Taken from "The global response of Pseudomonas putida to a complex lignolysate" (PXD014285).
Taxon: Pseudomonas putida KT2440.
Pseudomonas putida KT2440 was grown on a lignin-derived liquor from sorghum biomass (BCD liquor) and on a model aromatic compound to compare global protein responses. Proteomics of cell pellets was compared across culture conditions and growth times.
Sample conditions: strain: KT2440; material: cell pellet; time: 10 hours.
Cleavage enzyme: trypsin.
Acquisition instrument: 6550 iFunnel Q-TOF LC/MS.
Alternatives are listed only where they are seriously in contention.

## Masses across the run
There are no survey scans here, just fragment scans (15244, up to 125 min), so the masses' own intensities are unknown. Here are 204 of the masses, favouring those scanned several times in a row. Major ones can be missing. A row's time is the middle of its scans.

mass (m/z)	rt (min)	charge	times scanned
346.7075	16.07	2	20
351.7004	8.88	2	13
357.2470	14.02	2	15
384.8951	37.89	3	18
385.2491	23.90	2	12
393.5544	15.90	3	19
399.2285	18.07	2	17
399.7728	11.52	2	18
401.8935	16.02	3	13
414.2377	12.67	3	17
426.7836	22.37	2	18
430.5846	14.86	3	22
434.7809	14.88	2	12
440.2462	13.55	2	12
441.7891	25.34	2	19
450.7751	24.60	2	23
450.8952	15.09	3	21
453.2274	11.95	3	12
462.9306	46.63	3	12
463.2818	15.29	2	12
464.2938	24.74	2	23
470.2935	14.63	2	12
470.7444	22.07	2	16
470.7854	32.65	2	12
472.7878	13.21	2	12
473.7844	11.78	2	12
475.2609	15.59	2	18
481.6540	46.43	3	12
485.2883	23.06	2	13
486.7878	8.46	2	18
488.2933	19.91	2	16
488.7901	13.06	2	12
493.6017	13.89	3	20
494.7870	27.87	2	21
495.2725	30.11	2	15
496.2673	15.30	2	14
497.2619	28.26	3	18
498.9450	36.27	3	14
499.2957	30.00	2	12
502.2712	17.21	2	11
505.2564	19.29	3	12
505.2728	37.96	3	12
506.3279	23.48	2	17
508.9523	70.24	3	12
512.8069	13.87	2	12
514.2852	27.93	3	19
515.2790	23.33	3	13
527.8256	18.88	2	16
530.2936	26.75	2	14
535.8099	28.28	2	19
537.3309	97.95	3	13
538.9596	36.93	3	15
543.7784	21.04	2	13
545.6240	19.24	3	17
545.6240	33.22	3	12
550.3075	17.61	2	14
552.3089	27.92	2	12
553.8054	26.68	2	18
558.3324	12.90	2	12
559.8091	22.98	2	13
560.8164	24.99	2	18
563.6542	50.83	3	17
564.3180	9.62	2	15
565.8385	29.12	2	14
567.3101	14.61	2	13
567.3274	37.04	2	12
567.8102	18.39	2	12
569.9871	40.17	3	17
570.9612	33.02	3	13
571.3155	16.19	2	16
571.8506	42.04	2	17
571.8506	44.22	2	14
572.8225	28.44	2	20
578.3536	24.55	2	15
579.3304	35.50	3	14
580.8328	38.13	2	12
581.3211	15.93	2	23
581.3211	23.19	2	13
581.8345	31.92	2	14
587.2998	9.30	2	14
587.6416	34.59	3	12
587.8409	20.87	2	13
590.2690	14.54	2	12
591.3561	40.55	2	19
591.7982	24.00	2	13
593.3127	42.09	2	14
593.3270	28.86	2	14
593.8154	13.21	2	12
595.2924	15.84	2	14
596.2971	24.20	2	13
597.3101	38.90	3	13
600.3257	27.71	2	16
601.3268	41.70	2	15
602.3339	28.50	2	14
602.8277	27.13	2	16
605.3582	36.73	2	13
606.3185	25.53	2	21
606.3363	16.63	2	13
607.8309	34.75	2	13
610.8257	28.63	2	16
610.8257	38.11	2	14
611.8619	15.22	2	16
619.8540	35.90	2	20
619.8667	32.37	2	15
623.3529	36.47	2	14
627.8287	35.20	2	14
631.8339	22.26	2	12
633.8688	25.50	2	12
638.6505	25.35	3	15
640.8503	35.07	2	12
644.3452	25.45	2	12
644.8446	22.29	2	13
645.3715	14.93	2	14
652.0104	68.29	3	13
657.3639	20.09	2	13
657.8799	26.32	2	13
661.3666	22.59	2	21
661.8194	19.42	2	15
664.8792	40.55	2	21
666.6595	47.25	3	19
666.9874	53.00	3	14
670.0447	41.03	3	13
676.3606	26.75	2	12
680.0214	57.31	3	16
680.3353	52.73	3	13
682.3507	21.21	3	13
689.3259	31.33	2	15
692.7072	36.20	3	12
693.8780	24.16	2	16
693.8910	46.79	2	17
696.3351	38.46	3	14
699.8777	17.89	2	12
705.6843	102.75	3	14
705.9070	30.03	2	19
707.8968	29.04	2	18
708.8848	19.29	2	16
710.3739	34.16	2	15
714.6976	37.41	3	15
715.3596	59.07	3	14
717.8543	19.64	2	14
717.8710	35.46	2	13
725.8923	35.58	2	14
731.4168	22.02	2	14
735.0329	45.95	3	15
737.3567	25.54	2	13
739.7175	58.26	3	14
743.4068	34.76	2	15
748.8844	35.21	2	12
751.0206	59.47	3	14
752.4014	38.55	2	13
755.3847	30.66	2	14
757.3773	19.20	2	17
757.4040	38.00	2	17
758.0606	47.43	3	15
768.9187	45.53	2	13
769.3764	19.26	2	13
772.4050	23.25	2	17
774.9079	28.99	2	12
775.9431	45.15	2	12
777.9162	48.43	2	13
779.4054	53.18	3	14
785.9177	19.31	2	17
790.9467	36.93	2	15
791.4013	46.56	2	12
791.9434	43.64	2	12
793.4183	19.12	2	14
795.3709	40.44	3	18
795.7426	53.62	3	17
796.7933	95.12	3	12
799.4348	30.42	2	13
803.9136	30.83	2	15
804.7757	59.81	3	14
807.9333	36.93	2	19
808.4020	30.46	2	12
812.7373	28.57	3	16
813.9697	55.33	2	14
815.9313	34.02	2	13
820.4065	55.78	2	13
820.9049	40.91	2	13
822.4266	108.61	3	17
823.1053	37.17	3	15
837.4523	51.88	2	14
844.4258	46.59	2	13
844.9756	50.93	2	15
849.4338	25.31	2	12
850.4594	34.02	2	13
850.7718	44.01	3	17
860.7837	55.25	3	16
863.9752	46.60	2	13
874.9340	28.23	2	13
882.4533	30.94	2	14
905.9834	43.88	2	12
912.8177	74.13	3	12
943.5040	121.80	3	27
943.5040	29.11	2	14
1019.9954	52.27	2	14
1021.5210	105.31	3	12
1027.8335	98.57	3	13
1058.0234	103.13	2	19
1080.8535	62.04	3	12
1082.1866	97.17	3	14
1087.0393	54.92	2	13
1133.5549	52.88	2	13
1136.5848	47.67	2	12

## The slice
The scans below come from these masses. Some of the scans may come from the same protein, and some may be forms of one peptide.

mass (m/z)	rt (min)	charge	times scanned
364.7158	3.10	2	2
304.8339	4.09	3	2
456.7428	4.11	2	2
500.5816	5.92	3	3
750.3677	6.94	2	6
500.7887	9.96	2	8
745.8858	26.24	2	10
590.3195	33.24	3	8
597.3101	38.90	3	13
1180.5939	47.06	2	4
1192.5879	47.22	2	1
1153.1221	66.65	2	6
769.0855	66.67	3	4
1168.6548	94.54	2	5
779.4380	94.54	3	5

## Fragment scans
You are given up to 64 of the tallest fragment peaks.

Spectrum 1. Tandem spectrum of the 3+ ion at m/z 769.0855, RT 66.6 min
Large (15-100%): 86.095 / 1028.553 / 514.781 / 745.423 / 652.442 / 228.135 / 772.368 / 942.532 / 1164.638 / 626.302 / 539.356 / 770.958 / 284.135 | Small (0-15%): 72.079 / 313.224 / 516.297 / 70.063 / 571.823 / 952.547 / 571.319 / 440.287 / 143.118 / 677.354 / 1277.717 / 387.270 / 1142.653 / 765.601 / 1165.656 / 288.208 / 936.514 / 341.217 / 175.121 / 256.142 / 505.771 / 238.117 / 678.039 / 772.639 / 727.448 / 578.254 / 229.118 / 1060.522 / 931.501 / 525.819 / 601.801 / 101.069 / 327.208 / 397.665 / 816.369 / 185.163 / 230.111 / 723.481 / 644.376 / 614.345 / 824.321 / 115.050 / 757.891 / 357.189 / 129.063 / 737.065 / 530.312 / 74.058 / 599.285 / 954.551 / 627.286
ID: GLGIVVIADNPDLPWTQEVLR, probability 0.99
Matched peaks:
| m/z | ion |
|---|---|
| 86.095 | imm. L/I |
| 1028.553 | y8 |
| 514.781 | y8²⁺ |
| 745.423 | y6 |
| 652.442 | b7 |
| 228.135 | b3 |
| 1164.638 | b12 |
| 539.356 | b6 |
| 72.079 | imm. V |
| 313.224 | a4 |
| 70.063 | imm. P |
| 571.823 | y9²⁺ isotope |
| 952.547 | b10 |
| 571.319 | y9²⁺ |
| 440.287 | b5 |
| 143.118 | a2 |
| 677.354 | y11²⁺ |
| 1277.717 | b13 |
| 387.270 | y3 |
| 288.208 | y2 |
| 341.217 | b4 |
| 175.121 | y1 |
| 505.771 | y8-H2O²⁺ |
| 229.118 | internal-DL |
| 931.501 | y7 |
| 723.481 | b8 |
| 644.376 | y5 |

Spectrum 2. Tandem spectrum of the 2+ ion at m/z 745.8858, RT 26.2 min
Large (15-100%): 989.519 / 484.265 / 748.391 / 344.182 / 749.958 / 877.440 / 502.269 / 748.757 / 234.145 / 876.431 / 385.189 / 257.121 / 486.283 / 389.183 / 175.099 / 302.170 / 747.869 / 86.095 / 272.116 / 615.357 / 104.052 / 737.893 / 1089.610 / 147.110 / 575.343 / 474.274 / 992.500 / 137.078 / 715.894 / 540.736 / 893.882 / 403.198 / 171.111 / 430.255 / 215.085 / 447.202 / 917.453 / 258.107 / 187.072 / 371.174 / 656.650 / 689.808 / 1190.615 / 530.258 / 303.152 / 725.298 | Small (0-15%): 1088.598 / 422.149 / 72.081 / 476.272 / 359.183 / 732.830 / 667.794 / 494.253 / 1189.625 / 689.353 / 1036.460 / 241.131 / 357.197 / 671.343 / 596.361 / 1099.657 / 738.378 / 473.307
ID: LGMTVIEGDVEISK, probability 0.99
Matched peaks:
| m/z | ion |
|---|---|
| 989.519 | y9 |
| 484.265 | b5-H2O |
| 502.269 | b5 |
| 234.145 | y2 |
| 876.431 | y8 |
| 385.189 | b4-H2O |
| 86.095 | imm. L/I |
| 615.357 | b6 |
| 104.052 | imm. M |
| 147.110 | y1 |
| 575.343 | y5 |
| 474.274 | a5 |
| 403.198 | b4 |
| 171.111 | b2 |
| 1088.598 | y10 |
| 72.081 | imm. V |
| 476.272 | y4 |
| 1189.625 | y11 |
| 689.353 | y13²⁺ |

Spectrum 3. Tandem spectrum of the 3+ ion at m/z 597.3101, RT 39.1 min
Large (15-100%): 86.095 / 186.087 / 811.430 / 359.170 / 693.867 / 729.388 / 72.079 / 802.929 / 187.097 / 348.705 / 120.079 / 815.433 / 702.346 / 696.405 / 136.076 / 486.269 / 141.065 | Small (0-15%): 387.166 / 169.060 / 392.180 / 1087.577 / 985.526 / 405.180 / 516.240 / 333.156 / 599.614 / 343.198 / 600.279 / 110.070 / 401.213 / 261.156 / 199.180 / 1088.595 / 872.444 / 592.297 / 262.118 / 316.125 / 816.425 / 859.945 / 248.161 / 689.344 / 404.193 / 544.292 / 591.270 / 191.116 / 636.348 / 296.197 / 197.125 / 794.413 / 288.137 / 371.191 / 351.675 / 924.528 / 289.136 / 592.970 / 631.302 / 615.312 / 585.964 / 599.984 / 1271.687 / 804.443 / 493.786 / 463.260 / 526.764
ID: ANFADAIYLDPLTHTK, probability 0.90
Matched peaks:
| m/z | ion |
|---|---|
| 86.095 | imm. L/I |
| 186.087 | b2 |
| 811.430 | y7 |
| 693.867 | y12²⁺ |
| 729.388 | y13²⁺ |
| 802.929 | y14²⁺ |
| 348.705 | y6²⁺ |
| 120.079 | imm. F |
| 696.405 | y6 |
| 136.076 | imm. Y |
| 486.269 | y4 |
| 387.166 | b4-NH3 |
| 169.060 | b2-NH3 |
| 392.180 | internal-YLD |
| 1087.577 | y9 |
| 405.180 | internal-FADA |
| 333.156 | b3 |
| 110.070 | imm. H |
| 262.118 | internal-NF |
| 316.125 | b3-NH3 |
| 859.945 | y15²⁺ |
| 248.161 | y2 |
| 404.193 | b4 |
| 544.292 | y9²⁺ |
| 636.348 | y11²⁺ |
| 794.413 | y7-NH3 |
| 371.191 | internal-ADAI |
| 924.528 | y8 |
| 1271.687 | y11 |

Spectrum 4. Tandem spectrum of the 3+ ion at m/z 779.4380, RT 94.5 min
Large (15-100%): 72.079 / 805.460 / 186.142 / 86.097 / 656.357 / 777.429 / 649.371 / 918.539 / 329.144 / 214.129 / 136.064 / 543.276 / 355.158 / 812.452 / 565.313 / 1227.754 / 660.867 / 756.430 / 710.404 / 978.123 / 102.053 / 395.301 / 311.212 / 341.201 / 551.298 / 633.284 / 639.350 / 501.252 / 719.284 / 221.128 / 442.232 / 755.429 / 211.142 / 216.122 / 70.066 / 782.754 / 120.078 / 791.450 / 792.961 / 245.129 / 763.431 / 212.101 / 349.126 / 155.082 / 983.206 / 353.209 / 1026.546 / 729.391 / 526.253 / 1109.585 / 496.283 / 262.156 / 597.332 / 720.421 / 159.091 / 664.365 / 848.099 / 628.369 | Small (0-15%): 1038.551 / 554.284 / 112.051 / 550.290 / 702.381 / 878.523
ID: NVDLTIVGPEAPLVIGVVDLFR, probability 0.99
Matched peaks:
| m/z | ion |
|---|---|
| 72.079 | imm. V |
| 805.460 | y7 |
| 86.097 | imm. L/I |
| 656.357 | b6 |
| 649.371 | y5 |
| 918.539 | y8 |
| 329.144 | b3 |
| 543.276 | b5 |
| 812.452 | b8 |
| 1227.754 | y11 |
| 442.232 | b4 |
| 755.429 | b7 |
| 211.142 | internal-PL |
| 70.066 | imm. P |
| 120.078 | imm. F |
| 791.450 | y15²⁺ |
| 155.082 | internal-GP |
| 526.253 | b5-NH3 |
| 1109.585 | b11 |
| 628.369 | a6 |
| 1038.551 | b10 |
| 550.290 | y4 |

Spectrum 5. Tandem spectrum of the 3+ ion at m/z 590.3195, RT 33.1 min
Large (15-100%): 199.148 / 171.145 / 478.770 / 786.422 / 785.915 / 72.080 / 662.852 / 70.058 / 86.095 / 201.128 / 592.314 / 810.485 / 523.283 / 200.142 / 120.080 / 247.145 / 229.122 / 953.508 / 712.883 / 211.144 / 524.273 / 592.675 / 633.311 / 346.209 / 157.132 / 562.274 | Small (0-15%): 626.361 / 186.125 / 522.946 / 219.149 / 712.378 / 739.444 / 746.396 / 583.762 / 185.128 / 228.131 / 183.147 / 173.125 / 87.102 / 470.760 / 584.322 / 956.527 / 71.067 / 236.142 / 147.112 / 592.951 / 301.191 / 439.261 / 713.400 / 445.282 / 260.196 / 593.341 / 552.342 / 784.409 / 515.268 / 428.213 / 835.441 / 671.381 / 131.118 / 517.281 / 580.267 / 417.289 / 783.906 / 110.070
ID: VVFVGDGDGIALSAAHLK, probability 0.99
Matched peaks:
| m/z | ion |
|---|---|
| 199.148 | b2 |
| 786.422 | y16²⁺ isotope |
| 785.915 | y16²⁺ |
| 72.080 | imm. V |
| 662.852 | y14²⁺ |
| 86.095 | imm. L/I |
| 810.485 | y8 |
| 120.080 | imm. F |
| 712.883 | y15²⁺ isotope |
| 346.209 | b3 |
| 626.361 | y6 |
| 712.378 | y15²⁺ |
| 739.444 | y7 |
| 746.396 | b16-H2O²⁺ |
| 584.322 | precursor-H2O³⁺ |
| 147.112 | y1 |
| 445.282 | b4 |
| 260.196 | y2 |
| 835.441 | y17²⁺ |
| 417.289 | a4 |
| 110.070 | imm. H |

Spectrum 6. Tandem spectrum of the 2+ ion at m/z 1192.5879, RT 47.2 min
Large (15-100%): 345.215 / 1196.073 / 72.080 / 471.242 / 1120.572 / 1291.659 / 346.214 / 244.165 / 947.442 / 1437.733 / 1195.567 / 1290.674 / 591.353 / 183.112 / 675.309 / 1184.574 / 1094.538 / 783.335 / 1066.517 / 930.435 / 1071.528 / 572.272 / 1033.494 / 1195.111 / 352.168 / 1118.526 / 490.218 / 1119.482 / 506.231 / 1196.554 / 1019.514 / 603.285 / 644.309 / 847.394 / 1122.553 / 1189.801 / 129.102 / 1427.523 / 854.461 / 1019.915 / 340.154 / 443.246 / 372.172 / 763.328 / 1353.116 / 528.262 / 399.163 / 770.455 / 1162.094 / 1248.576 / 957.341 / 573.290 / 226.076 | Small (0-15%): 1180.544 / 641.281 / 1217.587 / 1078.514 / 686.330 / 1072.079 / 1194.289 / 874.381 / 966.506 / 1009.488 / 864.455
ID: IEEVGSANFFGITANNEFVTPK, probability 0.99
Matched peaks:
| m/z | ion |
|---|---|
| 345.215 | y3 |
| 72.080 | imm. V |
| 471.242 | b4 |
| 1120.572 | y10 |
| 244.165 | y2 |
| 947.442 | b9 |
| 1437.733 | y13 |
| 1290.674 | y12 |
| 591.353 | y5 |
| 930.435 | b9-NH3 |
| 1071.528 | y20²⁺ |
| 1019.514 | y9 |
| 129.102 | y1-H2O |
| 443.246 | a4 |
| 372.172 | b3 |
| 528.262 | b5 |
| 686.330 | b7 |

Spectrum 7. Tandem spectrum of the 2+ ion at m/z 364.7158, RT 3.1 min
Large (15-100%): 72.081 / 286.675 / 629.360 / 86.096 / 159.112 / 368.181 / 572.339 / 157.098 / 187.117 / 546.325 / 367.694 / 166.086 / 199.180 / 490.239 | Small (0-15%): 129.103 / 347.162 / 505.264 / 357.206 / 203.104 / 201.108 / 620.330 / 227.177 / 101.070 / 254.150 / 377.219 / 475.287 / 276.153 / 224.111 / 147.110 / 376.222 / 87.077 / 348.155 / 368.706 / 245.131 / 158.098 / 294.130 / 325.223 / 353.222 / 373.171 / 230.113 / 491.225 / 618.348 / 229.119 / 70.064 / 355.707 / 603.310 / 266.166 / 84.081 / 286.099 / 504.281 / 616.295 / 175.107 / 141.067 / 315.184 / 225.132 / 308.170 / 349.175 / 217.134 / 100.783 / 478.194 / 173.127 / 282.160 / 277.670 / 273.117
ID: VGPVTQK, probability 0.98
Matched peaks:
| m/z | ion |
|---|---|
| 72.081 | imm. V |
| 286.675 | y5²⁺ |
| 629.360 | y6 |
| 572.339 | y5 |
| 157.098 | b2 |
| 129.103 | a2 |
| 101.070 | imm. Q |
| 254.150 | b3 |
| 475.287 | y4 |
| 147.110 | y1 |
| 376.222 | y3 |
| 325.223 | a4 |
| 353.222 | b4 |
| 230.113 | internal-TQ |
| 70.064 | imm. P |
| 355.707 | precursor-H2O²⁺ |
| 84.081 | imm. K-NH3 |
| 315.184 | y6²⁺ |
| 277.670 | y5-H2O²⁺ |

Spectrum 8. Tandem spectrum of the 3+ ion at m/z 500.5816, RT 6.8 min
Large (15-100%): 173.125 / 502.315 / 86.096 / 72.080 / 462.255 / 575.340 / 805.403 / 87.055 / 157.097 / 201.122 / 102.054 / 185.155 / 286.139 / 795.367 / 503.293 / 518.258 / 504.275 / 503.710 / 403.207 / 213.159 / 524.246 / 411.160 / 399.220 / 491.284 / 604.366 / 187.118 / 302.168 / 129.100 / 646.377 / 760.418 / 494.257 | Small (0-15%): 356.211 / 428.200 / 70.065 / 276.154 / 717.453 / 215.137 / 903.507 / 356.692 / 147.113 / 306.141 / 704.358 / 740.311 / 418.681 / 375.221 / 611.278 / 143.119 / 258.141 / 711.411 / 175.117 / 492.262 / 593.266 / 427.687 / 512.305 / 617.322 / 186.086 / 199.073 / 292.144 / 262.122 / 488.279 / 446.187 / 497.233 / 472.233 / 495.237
ID: SHDALSENALSVEK, probability 0.99
Matched peaks:
| m/z | ion |
|---|---|
| 86.096 | imm. L/I |
| 72.080 | imm. V |
| 462.255 | y4 |
| 575.340 | y5 |
| 87.055 | imm. N |
| 102.054 | imm. E |
| 524.246 | b5 |
| 411.160 | b4 |
| 129.100 | y1-H2O |
| 646.377 | y6 |
| 760.418 | y7 |
| 276.154 | y2 |
| 147.113 | y1 |
| 306.141 | b6²⁺ |
| 740.311 | b7 |
| 418.681 | b8-H2O²⁺ |
| 375.221 | y3 |
| 611.278 | b6 |
| 258.141 | y2-H2O |
| 593.266 | b6-H2O |
| 427.687 | b8²⁺ |

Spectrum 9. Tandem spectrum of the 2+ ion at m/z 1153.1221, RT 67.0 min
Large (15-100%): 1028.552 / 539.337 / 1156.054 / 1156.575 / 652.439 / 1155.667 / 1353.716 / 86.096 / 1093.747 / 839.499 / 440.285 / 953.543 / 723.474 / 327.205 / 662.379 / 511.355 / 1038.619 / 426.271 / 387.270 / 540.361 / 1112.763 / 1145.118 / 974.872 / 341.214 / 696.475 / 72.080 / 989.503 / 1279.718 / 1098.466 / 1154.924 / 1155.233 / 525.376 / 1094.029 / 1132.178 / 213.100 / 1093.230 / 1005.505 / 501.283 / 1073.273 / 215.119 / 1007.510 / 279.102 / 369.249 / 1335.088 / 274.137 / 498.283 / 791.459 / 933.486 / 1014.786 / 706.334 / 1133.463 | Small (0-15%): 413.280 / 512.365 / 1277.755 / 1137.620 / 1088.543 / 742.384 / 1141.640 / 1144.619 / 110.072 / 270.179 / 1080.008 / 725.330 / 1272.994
The same neutral mass as scan 1, in a different charge state and at about the same time. Recurring here: that scan's b4, b5, b7, b8, y3 and y8.
ID: GLGIVVIADNPDLPWTQEVLR, probability 0.90
Matched peaks:
| m/z | ion |
|---|---|
| 1028.552 | y8 |
| 652.439 | b7 |
| 1353.716 | y11 |
| 86.096 | imm. L/I |
| 440.285 | b5 |
| 723.474 | b8 |
| 387.270 | y3 |
| 1145.118 | precursor-NH3²⁺ isotope |
| 341.214 | b4 |
| 72.080 | imm. V |
| 369.249 | internal-GIVV |
| 933.486 | y16²⁺ |
| 1141.640 | y9 |
| 1144.619 | precursor-NH3²⁺ |
| 270.179 | internal-GIV |

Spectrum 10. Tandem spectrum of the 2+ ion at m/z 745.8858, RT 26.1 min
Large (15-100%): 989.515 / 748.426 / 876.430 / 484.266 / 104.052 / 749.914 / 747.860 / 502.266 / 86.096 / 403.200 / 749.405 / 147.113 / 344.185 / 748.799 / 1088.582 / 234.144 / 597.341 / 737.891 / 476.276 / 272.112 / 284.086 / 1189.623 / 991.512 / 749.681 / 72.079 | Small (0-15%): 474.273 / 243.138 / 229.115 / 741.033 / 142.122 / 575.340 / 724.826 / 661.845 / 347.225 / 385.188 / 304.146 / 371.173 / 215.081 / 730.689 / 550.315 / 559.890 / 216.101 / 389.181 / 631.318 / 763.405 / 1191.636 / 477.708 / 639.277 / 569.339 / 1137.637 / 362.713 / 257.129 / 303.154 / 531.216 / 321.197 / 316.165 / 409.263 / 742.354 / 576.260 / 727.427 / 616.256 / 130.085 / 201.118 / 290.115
Same precursor as scan 2 and at about the same time. Shared peaks include that scan's y1, y2, y4, y5, y8, y9, y10 and y11.
ID: LGMTVIEGDVEISK, probability 0.99
Matched peaks:
| m/z | ion |
|---|---|
| 989.515 | y9 |
| 876.430 | y8 |
| 484.266 | b5-H2O |
| 104.052 | imm. M |
| 502.266 | b5 |
| 86.096 | imm. L/I |
| 403.200 | b4 |
| 147.113 | y1 |
| 1088.582 | y10 |
| 234.144 | y2 |
| 597.341 | b6-H2O |
| 476.276 | y4 |
| 1189.623 | y11 |
| 72.079 | imm. V |
| 474.273 | a5 |
| 575.340 | y5 |
| 347.225 | y3 |
| 385.188 | b4-H2O |
| 130.085 | y1-NH3 |
| 290.115 | internal-GMT |

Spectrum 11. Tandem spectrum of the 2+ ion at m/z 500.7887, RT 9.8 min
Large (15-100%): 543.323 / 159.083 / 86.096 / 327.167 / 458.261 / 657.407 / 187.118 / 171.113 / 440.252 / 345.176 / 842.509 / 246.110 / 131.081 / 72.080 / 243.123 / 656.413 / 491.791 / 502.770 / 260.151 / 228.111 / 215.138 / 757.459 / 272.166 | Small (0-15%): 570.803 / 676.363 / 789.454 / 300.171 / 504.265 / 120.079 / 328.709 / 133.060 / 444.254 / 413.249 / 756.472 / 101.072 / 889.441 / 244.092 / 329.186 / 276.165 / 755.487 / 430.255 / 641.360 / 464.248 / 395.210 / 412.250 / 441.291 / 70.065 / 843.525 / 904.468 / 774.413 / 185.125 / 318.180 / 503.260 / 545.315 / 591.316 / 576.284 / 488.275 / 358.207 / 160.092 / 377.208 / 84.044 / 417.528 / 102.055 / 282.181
ID: SASVLPGITR, probability 0.99
Matched peaks:
| m/z | ion |
|---|---|
| 543.323 | y5 |
| 86.096 | imm. L/I |
| 327.167 | b4-H2O |
| 458.261 | b5 |
| 171.113 | internal-GI |
| 440.252 | b5-H2O |
| 345.176 | b4 |
| 842.509 | y8 |
| 246.110 | b3 |
| 131.081 | a2 |
| 72.080 | imm. V |
| 656.413 | y6 |
| 491.791 | precursor-H2O²⁺ |
| 215.138 | internal-IT |
| 272.166 | y5²⁺ |
| 328.709 | y6²⁺ |
| 413.249 | y8-NH3²⁺ |
| 276.165 | y2 |
| 755.487 | y7 |
| 70.065 | imm. P |

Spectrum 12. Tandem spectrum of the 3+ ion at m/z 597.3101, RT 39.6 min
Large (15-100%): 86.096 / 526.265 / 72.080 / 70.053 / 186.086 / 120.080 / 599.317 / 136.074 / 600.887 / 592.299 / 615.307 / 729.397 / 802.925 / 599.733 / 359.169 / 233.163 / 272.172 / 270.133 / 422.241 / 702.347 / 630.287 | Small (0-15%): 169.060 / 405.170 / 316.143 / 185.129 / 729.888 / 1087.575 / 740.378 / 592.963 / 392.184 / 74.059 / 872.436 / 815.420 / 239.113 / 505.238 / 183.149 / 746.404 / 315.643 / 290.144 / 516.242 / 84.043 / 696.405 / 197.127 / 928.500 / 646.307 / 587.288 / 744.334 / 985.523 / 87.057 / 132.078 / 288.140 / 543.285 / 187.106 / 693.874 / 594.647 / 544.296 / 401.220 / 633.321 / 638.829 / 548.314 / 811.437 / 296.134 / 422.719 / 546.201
The same precursor as scan 3 and at about the same time. Shared peaks include that scan's b2, y6, y7, y9, y9²⁺, y12²⁺, y13²⁺ and y14²⁺.
ID: ANFADAIYLDPLTHTK, probability 0.90
Matched peaks:
| m/z | ion |
|---|---|
| 86.096 | imm. L/I |
| 186.086 | b2 |
| 120.080 | imm. F |
| 136.074 | imm. Y |
| 729.397 | y13²⁺ |
| 802.925 | y14²⁺ |
| 169.060 | b2-NH3 |
| 1087.575 | y9 |
| 392.184 | internal-YLD |
| 74.059 | y1²⁺ |
| 696.405 | y6 |
| 693.874 | y12²⁺ |
| 544.296 | y9²⁺ |
| 811.437 | y7 |

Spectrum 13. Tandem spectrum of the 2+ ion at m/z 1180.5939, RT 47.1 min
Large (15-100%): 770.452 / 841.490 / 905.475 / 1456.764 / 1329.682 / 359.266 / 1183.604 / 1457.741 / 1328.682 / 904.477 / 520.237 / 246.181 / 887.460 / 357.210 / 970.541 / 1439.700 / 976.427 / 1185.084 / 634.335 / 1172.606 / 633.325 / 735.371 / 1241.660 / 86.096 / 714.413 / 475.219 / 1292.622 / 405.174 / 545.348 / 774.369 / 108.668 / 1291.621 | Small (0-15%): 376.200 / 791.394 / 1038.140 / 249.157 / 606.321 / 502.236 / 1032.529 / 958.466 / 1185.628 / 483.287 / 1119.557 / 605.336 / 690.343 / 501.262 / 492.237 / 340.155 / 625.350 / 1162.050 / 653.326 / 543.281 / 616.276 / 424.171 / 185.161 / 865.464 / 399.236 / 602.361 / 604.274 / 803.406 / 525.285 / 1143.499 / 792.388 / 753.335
ID: LYNELTGIQSGDVEAPAGWIVK, probability 0.99
Matched peaks:
| m/z | ion |
|---|---|
| 770.452 | y7 |
| 841.490 | y8 |
| 1456.764 | y14 |
| 1329.682 | y13 isotope |
| 359.266 | y3 |
| 1328.682 | y13 |
| 904.477 | b8 |
| 520.237 | b4 |
| 246.181 | y2 |
| 887.460 | b8-NH3 |
| 970.541 | y9 |
| 1439.700 | y14-NH3 |
| 633.325 | b5 |
| 1241.660 | y12 |
| 86.096 | imm. L/I |
| 1292.622 | b12 isotope |
| 545.348 | y4 |
| 774.369 | b7-NH3 |
| 1291.621 | b12 |
| 791.394 | b7 |
| 249.157 | a2 |
| 502.236 | b4-H2O |
| 1032.529 | b9 |
| 1119.557 | b10 |
| 399.236 | internal-WIV |
| 602.361 | y5 |
| 525.285 | internal-PAGWI |

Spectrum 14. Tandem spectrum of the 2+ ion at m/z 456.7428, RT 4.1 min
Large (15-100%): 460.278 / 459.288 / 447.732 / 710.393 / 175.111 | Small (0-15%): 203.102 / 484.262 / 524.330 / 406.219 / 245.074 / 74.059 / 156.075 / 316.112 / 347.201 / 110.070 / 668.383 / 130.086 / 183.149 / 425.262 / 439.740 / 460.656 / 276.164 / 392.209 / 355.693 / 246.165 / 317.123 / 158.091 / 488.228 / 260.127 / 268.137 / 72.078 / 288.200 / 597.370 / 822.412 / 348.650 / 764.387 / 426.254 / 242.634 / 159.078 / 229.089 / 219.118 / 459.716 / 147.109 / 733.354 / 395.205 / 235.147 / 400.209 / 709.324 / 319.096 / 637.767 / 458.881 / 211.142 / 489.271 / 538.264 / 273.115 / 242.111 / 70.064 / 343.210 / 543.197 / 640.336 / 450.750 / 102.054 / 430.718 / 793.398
ID: TTGEVHLR, probability 0.99
Matched peaks:
| m/z | ion |
|---|---|
| 710.393 | y6 |
| 175.111 | a2 |
| 203.102 | b2 |
| 524.330 | y4 |
| 406.219 | y7²⁺ |
| 74.059 | imm. T |
| 110.070 | imm. H |
| 425.262 | y3 |
| 158.091 | y1-NH3 |
| 488.228 | b5 |
| 260.127 | b3 |
| 72.078 | imm. V |
| 288.200 | y2 |
| 242.111 | b3-H2O |
| 102.054 | imm. E |

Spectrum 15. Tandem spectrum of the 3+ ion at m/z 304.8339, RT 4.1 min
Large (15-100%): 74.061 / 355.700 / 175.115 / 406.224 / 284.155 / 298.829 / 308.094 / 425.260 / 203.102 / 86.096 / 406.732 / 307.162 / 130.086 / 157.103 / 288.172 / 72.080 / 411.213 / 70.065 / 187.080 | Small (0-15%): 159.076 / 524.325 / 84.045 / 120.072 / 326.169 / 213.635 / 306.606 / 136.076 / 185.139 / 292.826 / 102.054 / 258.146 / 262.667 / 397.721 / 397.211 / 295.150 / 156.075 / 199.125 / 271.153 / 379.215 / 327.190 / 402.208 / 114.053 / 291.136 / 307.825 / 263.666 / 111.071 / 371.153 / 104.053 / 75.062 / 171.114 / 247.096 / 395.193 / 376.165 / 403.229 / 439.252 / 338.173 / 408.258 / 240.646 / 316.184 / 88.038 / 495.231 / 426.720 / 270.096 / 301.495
The same neutral mass as scan 14, at another charge and at about the same time. Recurring here: scan 14's b2, y3, y4 and y7²⁺.
ID: TTGEVHLR, probability 0.99
Matched peaks:
| m/z | ion |
|---|---|
| 74.061 | a1 |
| 355.700 | y6²⁺ |
| 406.224 | y7²⁺ |
| 298.829 | precursor-H2O³⁺ |
| 425.260 | y3 |
| 203.102 | b2 |
| 86.096 | imm. L/I |
| 72.080 | imm. V |
| 159.076 | internal-TG |
| 524.325 | y4 |
| 84.045 | imm. E-H2O |
| 102.054 | imm. E |
| 262.667 | y4²⁺ |
| 271.153 | y7³⁺ |
| 327.190 | y5²⁺ |
| 371.153 | b4-H2O |

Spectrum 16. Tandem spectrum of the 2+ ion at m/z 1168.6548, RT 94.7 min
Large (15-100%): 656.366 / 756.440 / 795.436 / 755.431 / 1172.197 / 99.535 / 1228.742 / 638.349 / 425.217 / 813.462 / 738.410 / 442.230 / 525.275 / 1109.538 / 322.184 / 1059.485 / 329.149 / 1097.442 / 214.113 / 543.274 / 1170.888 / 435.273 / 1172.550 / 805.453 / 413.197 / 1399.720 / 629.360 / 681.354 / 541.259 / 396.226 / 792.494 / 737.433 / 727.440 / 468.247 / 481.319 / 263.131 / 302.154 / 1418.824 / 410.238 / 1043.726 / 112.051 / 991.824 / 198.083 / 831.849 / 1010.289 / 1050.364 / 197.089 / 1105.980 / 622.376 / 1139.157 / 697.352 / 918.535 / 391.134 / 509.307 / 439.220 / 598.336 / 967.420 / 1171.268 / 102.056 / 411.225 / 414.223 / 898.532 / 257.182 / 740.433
The same neutral mass as scan 4, in a different charge state and at about the same time. Shared peaks include that scan's b3, b4, b5, b6, b7, y7 and y8.
ID: NVDLTIVGPEAPLVIGVVDLFR, probability 0.90
Matched peaks:
| m/z | ion |
|---|---|
| 656.366 | b6 |
| 795.436 | b8-NH3 |
| 755.431 | b7 |
| 638.349 | b6-H2O |
| 738.410 | b7-NH3 |
| 442.230 | b4 |
| 525.275 | b5-H2O |
| 322.184 | y2 |
| 329.149 | b3 |
| 543.274 | b5 |
| 435.273 | y3 |
| 805.453 | y7 |
| 737.433 | b7-H2O |
| 727.440 | a7 |
| 197.089 | b2-NH3 |
| 918.535 | y8 |
| 102.056 | imm. E |
| 411.225 | internal-EAPL |

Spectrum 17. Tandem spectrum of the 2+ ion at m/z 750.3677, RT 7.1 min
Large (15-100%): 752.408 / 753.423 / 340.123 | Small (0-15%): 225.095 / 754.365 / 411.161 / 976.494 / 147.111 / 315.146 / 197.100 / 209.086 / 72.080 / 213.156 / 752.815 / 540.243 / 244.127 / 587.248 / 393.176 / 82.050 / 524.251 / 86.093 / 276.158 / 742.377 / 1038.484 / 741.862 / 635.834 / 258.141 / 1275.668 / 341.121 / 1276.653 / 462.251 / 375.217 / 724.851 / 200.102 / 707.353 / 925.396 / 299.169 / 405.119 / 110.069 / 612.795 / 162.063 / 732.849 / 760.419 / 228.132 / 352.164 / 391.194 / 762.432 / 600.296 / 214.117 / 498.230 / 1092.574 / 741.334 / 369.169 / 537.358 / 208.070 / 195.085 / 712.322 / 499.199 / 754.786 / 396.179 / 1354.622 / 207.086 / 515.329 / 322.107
The same neutral mass as scan 8, in a different charge state and at about the same time. The peaks in common include that scan's b4, b5, y1, y2, y3, y4 and y7.
ID: SHDALSENALSVEK, probability 0.99
Matched peaks:
| m/z | ion |
|---|---|
| 340.123 | b3 |
| 225.095 | b2 |
| 411.161 | b4 |
| 976.494 | y9 |
| 147.111 | y1 |
| 197.100 | a2 |
| 72.080 | imm. V |
| 524.251 | b5 |
| 276.158 | y2 |
| 1038.484 | b10 |
| 741.862 | precursor-NH3²⁺ |
| 258.141 | y2-H2O |
| 1275.668 | y12 |
| 462.251 | y4 |
| 375.217 | y3 |
| 925.396 | b9 |
| 299.169 | internal-NAL |
| 110.069 | imm. H |
| 612.795 | b12²⁺ |
| 760.419 | y7 |
| 207.086 | b2-H2O |

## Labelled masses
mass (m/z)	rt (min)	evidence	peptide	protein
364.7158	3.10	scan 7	VGPVTQK	ilvE
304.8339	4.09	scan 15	TTGEVHLR	rpmF
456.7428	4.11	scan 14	TTGEVHLR	rpmF
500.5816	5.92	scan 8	SHDALSENALSVEK	rpmF
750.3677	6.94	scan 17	SHDALSENALSVEK	rpmF
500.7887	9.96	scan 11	SASVLPGITR	ilvE
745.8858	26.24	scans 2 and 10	LGMTVIEGDVEISK	ilvE
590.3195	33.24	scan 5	VVFVGDGDGIALSAAHLK	N(4)-bis(aminopropyl)spermidine synthase C-terminal domain-containing protein (Q88BY9)
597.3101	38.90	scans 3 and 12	ANFADAIYLDPLTHTK	ilvE
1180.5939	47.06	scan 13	LYNELTGIQSGDVEAPAGWIVK	ilvE
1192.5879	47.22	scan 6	IEEVGSANFFGITANNEFVTPK	ilvE
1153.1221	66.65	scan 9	GLGIVVIADNPDLPWTQEVLR	N(4)-bis(aminopropyl)spermidine synthase C-terminal domain-containing protein (Q88BY9)
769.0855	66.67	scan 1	GLGIVVIADNPDLPWTQEVLR	N(4)-bis(aminopropyl)spermidine synthase C-terminal domain-containing protein (Q88BY9)
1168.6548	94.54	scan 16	NVDLTIVGPEAPLVIGVVDLFR	purD
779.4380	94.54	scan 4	NVDLTIVGPEAPLVIGVVDLFR	purD

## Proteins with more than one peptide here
- Scans 1, 5 and 9: 2 peptides of N(4)-bis(aminopropyl)spermidine synthase C-terminal domain-containing protein (PP_5395, Q88BY9). These scans cover residues 54-71 and 161-181 of its 281 residues.
- Scans 2, 3, 6, 7, 10, 11, 12 and 13: 6 peptides of Branched-chain-amino-acid aminotransferase (ilvE, Q88H54). These scans cover residues 201-248, 259-272 and 309-337 of its 339 residues.
- Scans 8, 14, 15 and 17: 2 peptides of Large ribosomal subunit protein bL32 (rpmF, Q88LL9). These scans cover residues 18-39 of its 60 residues.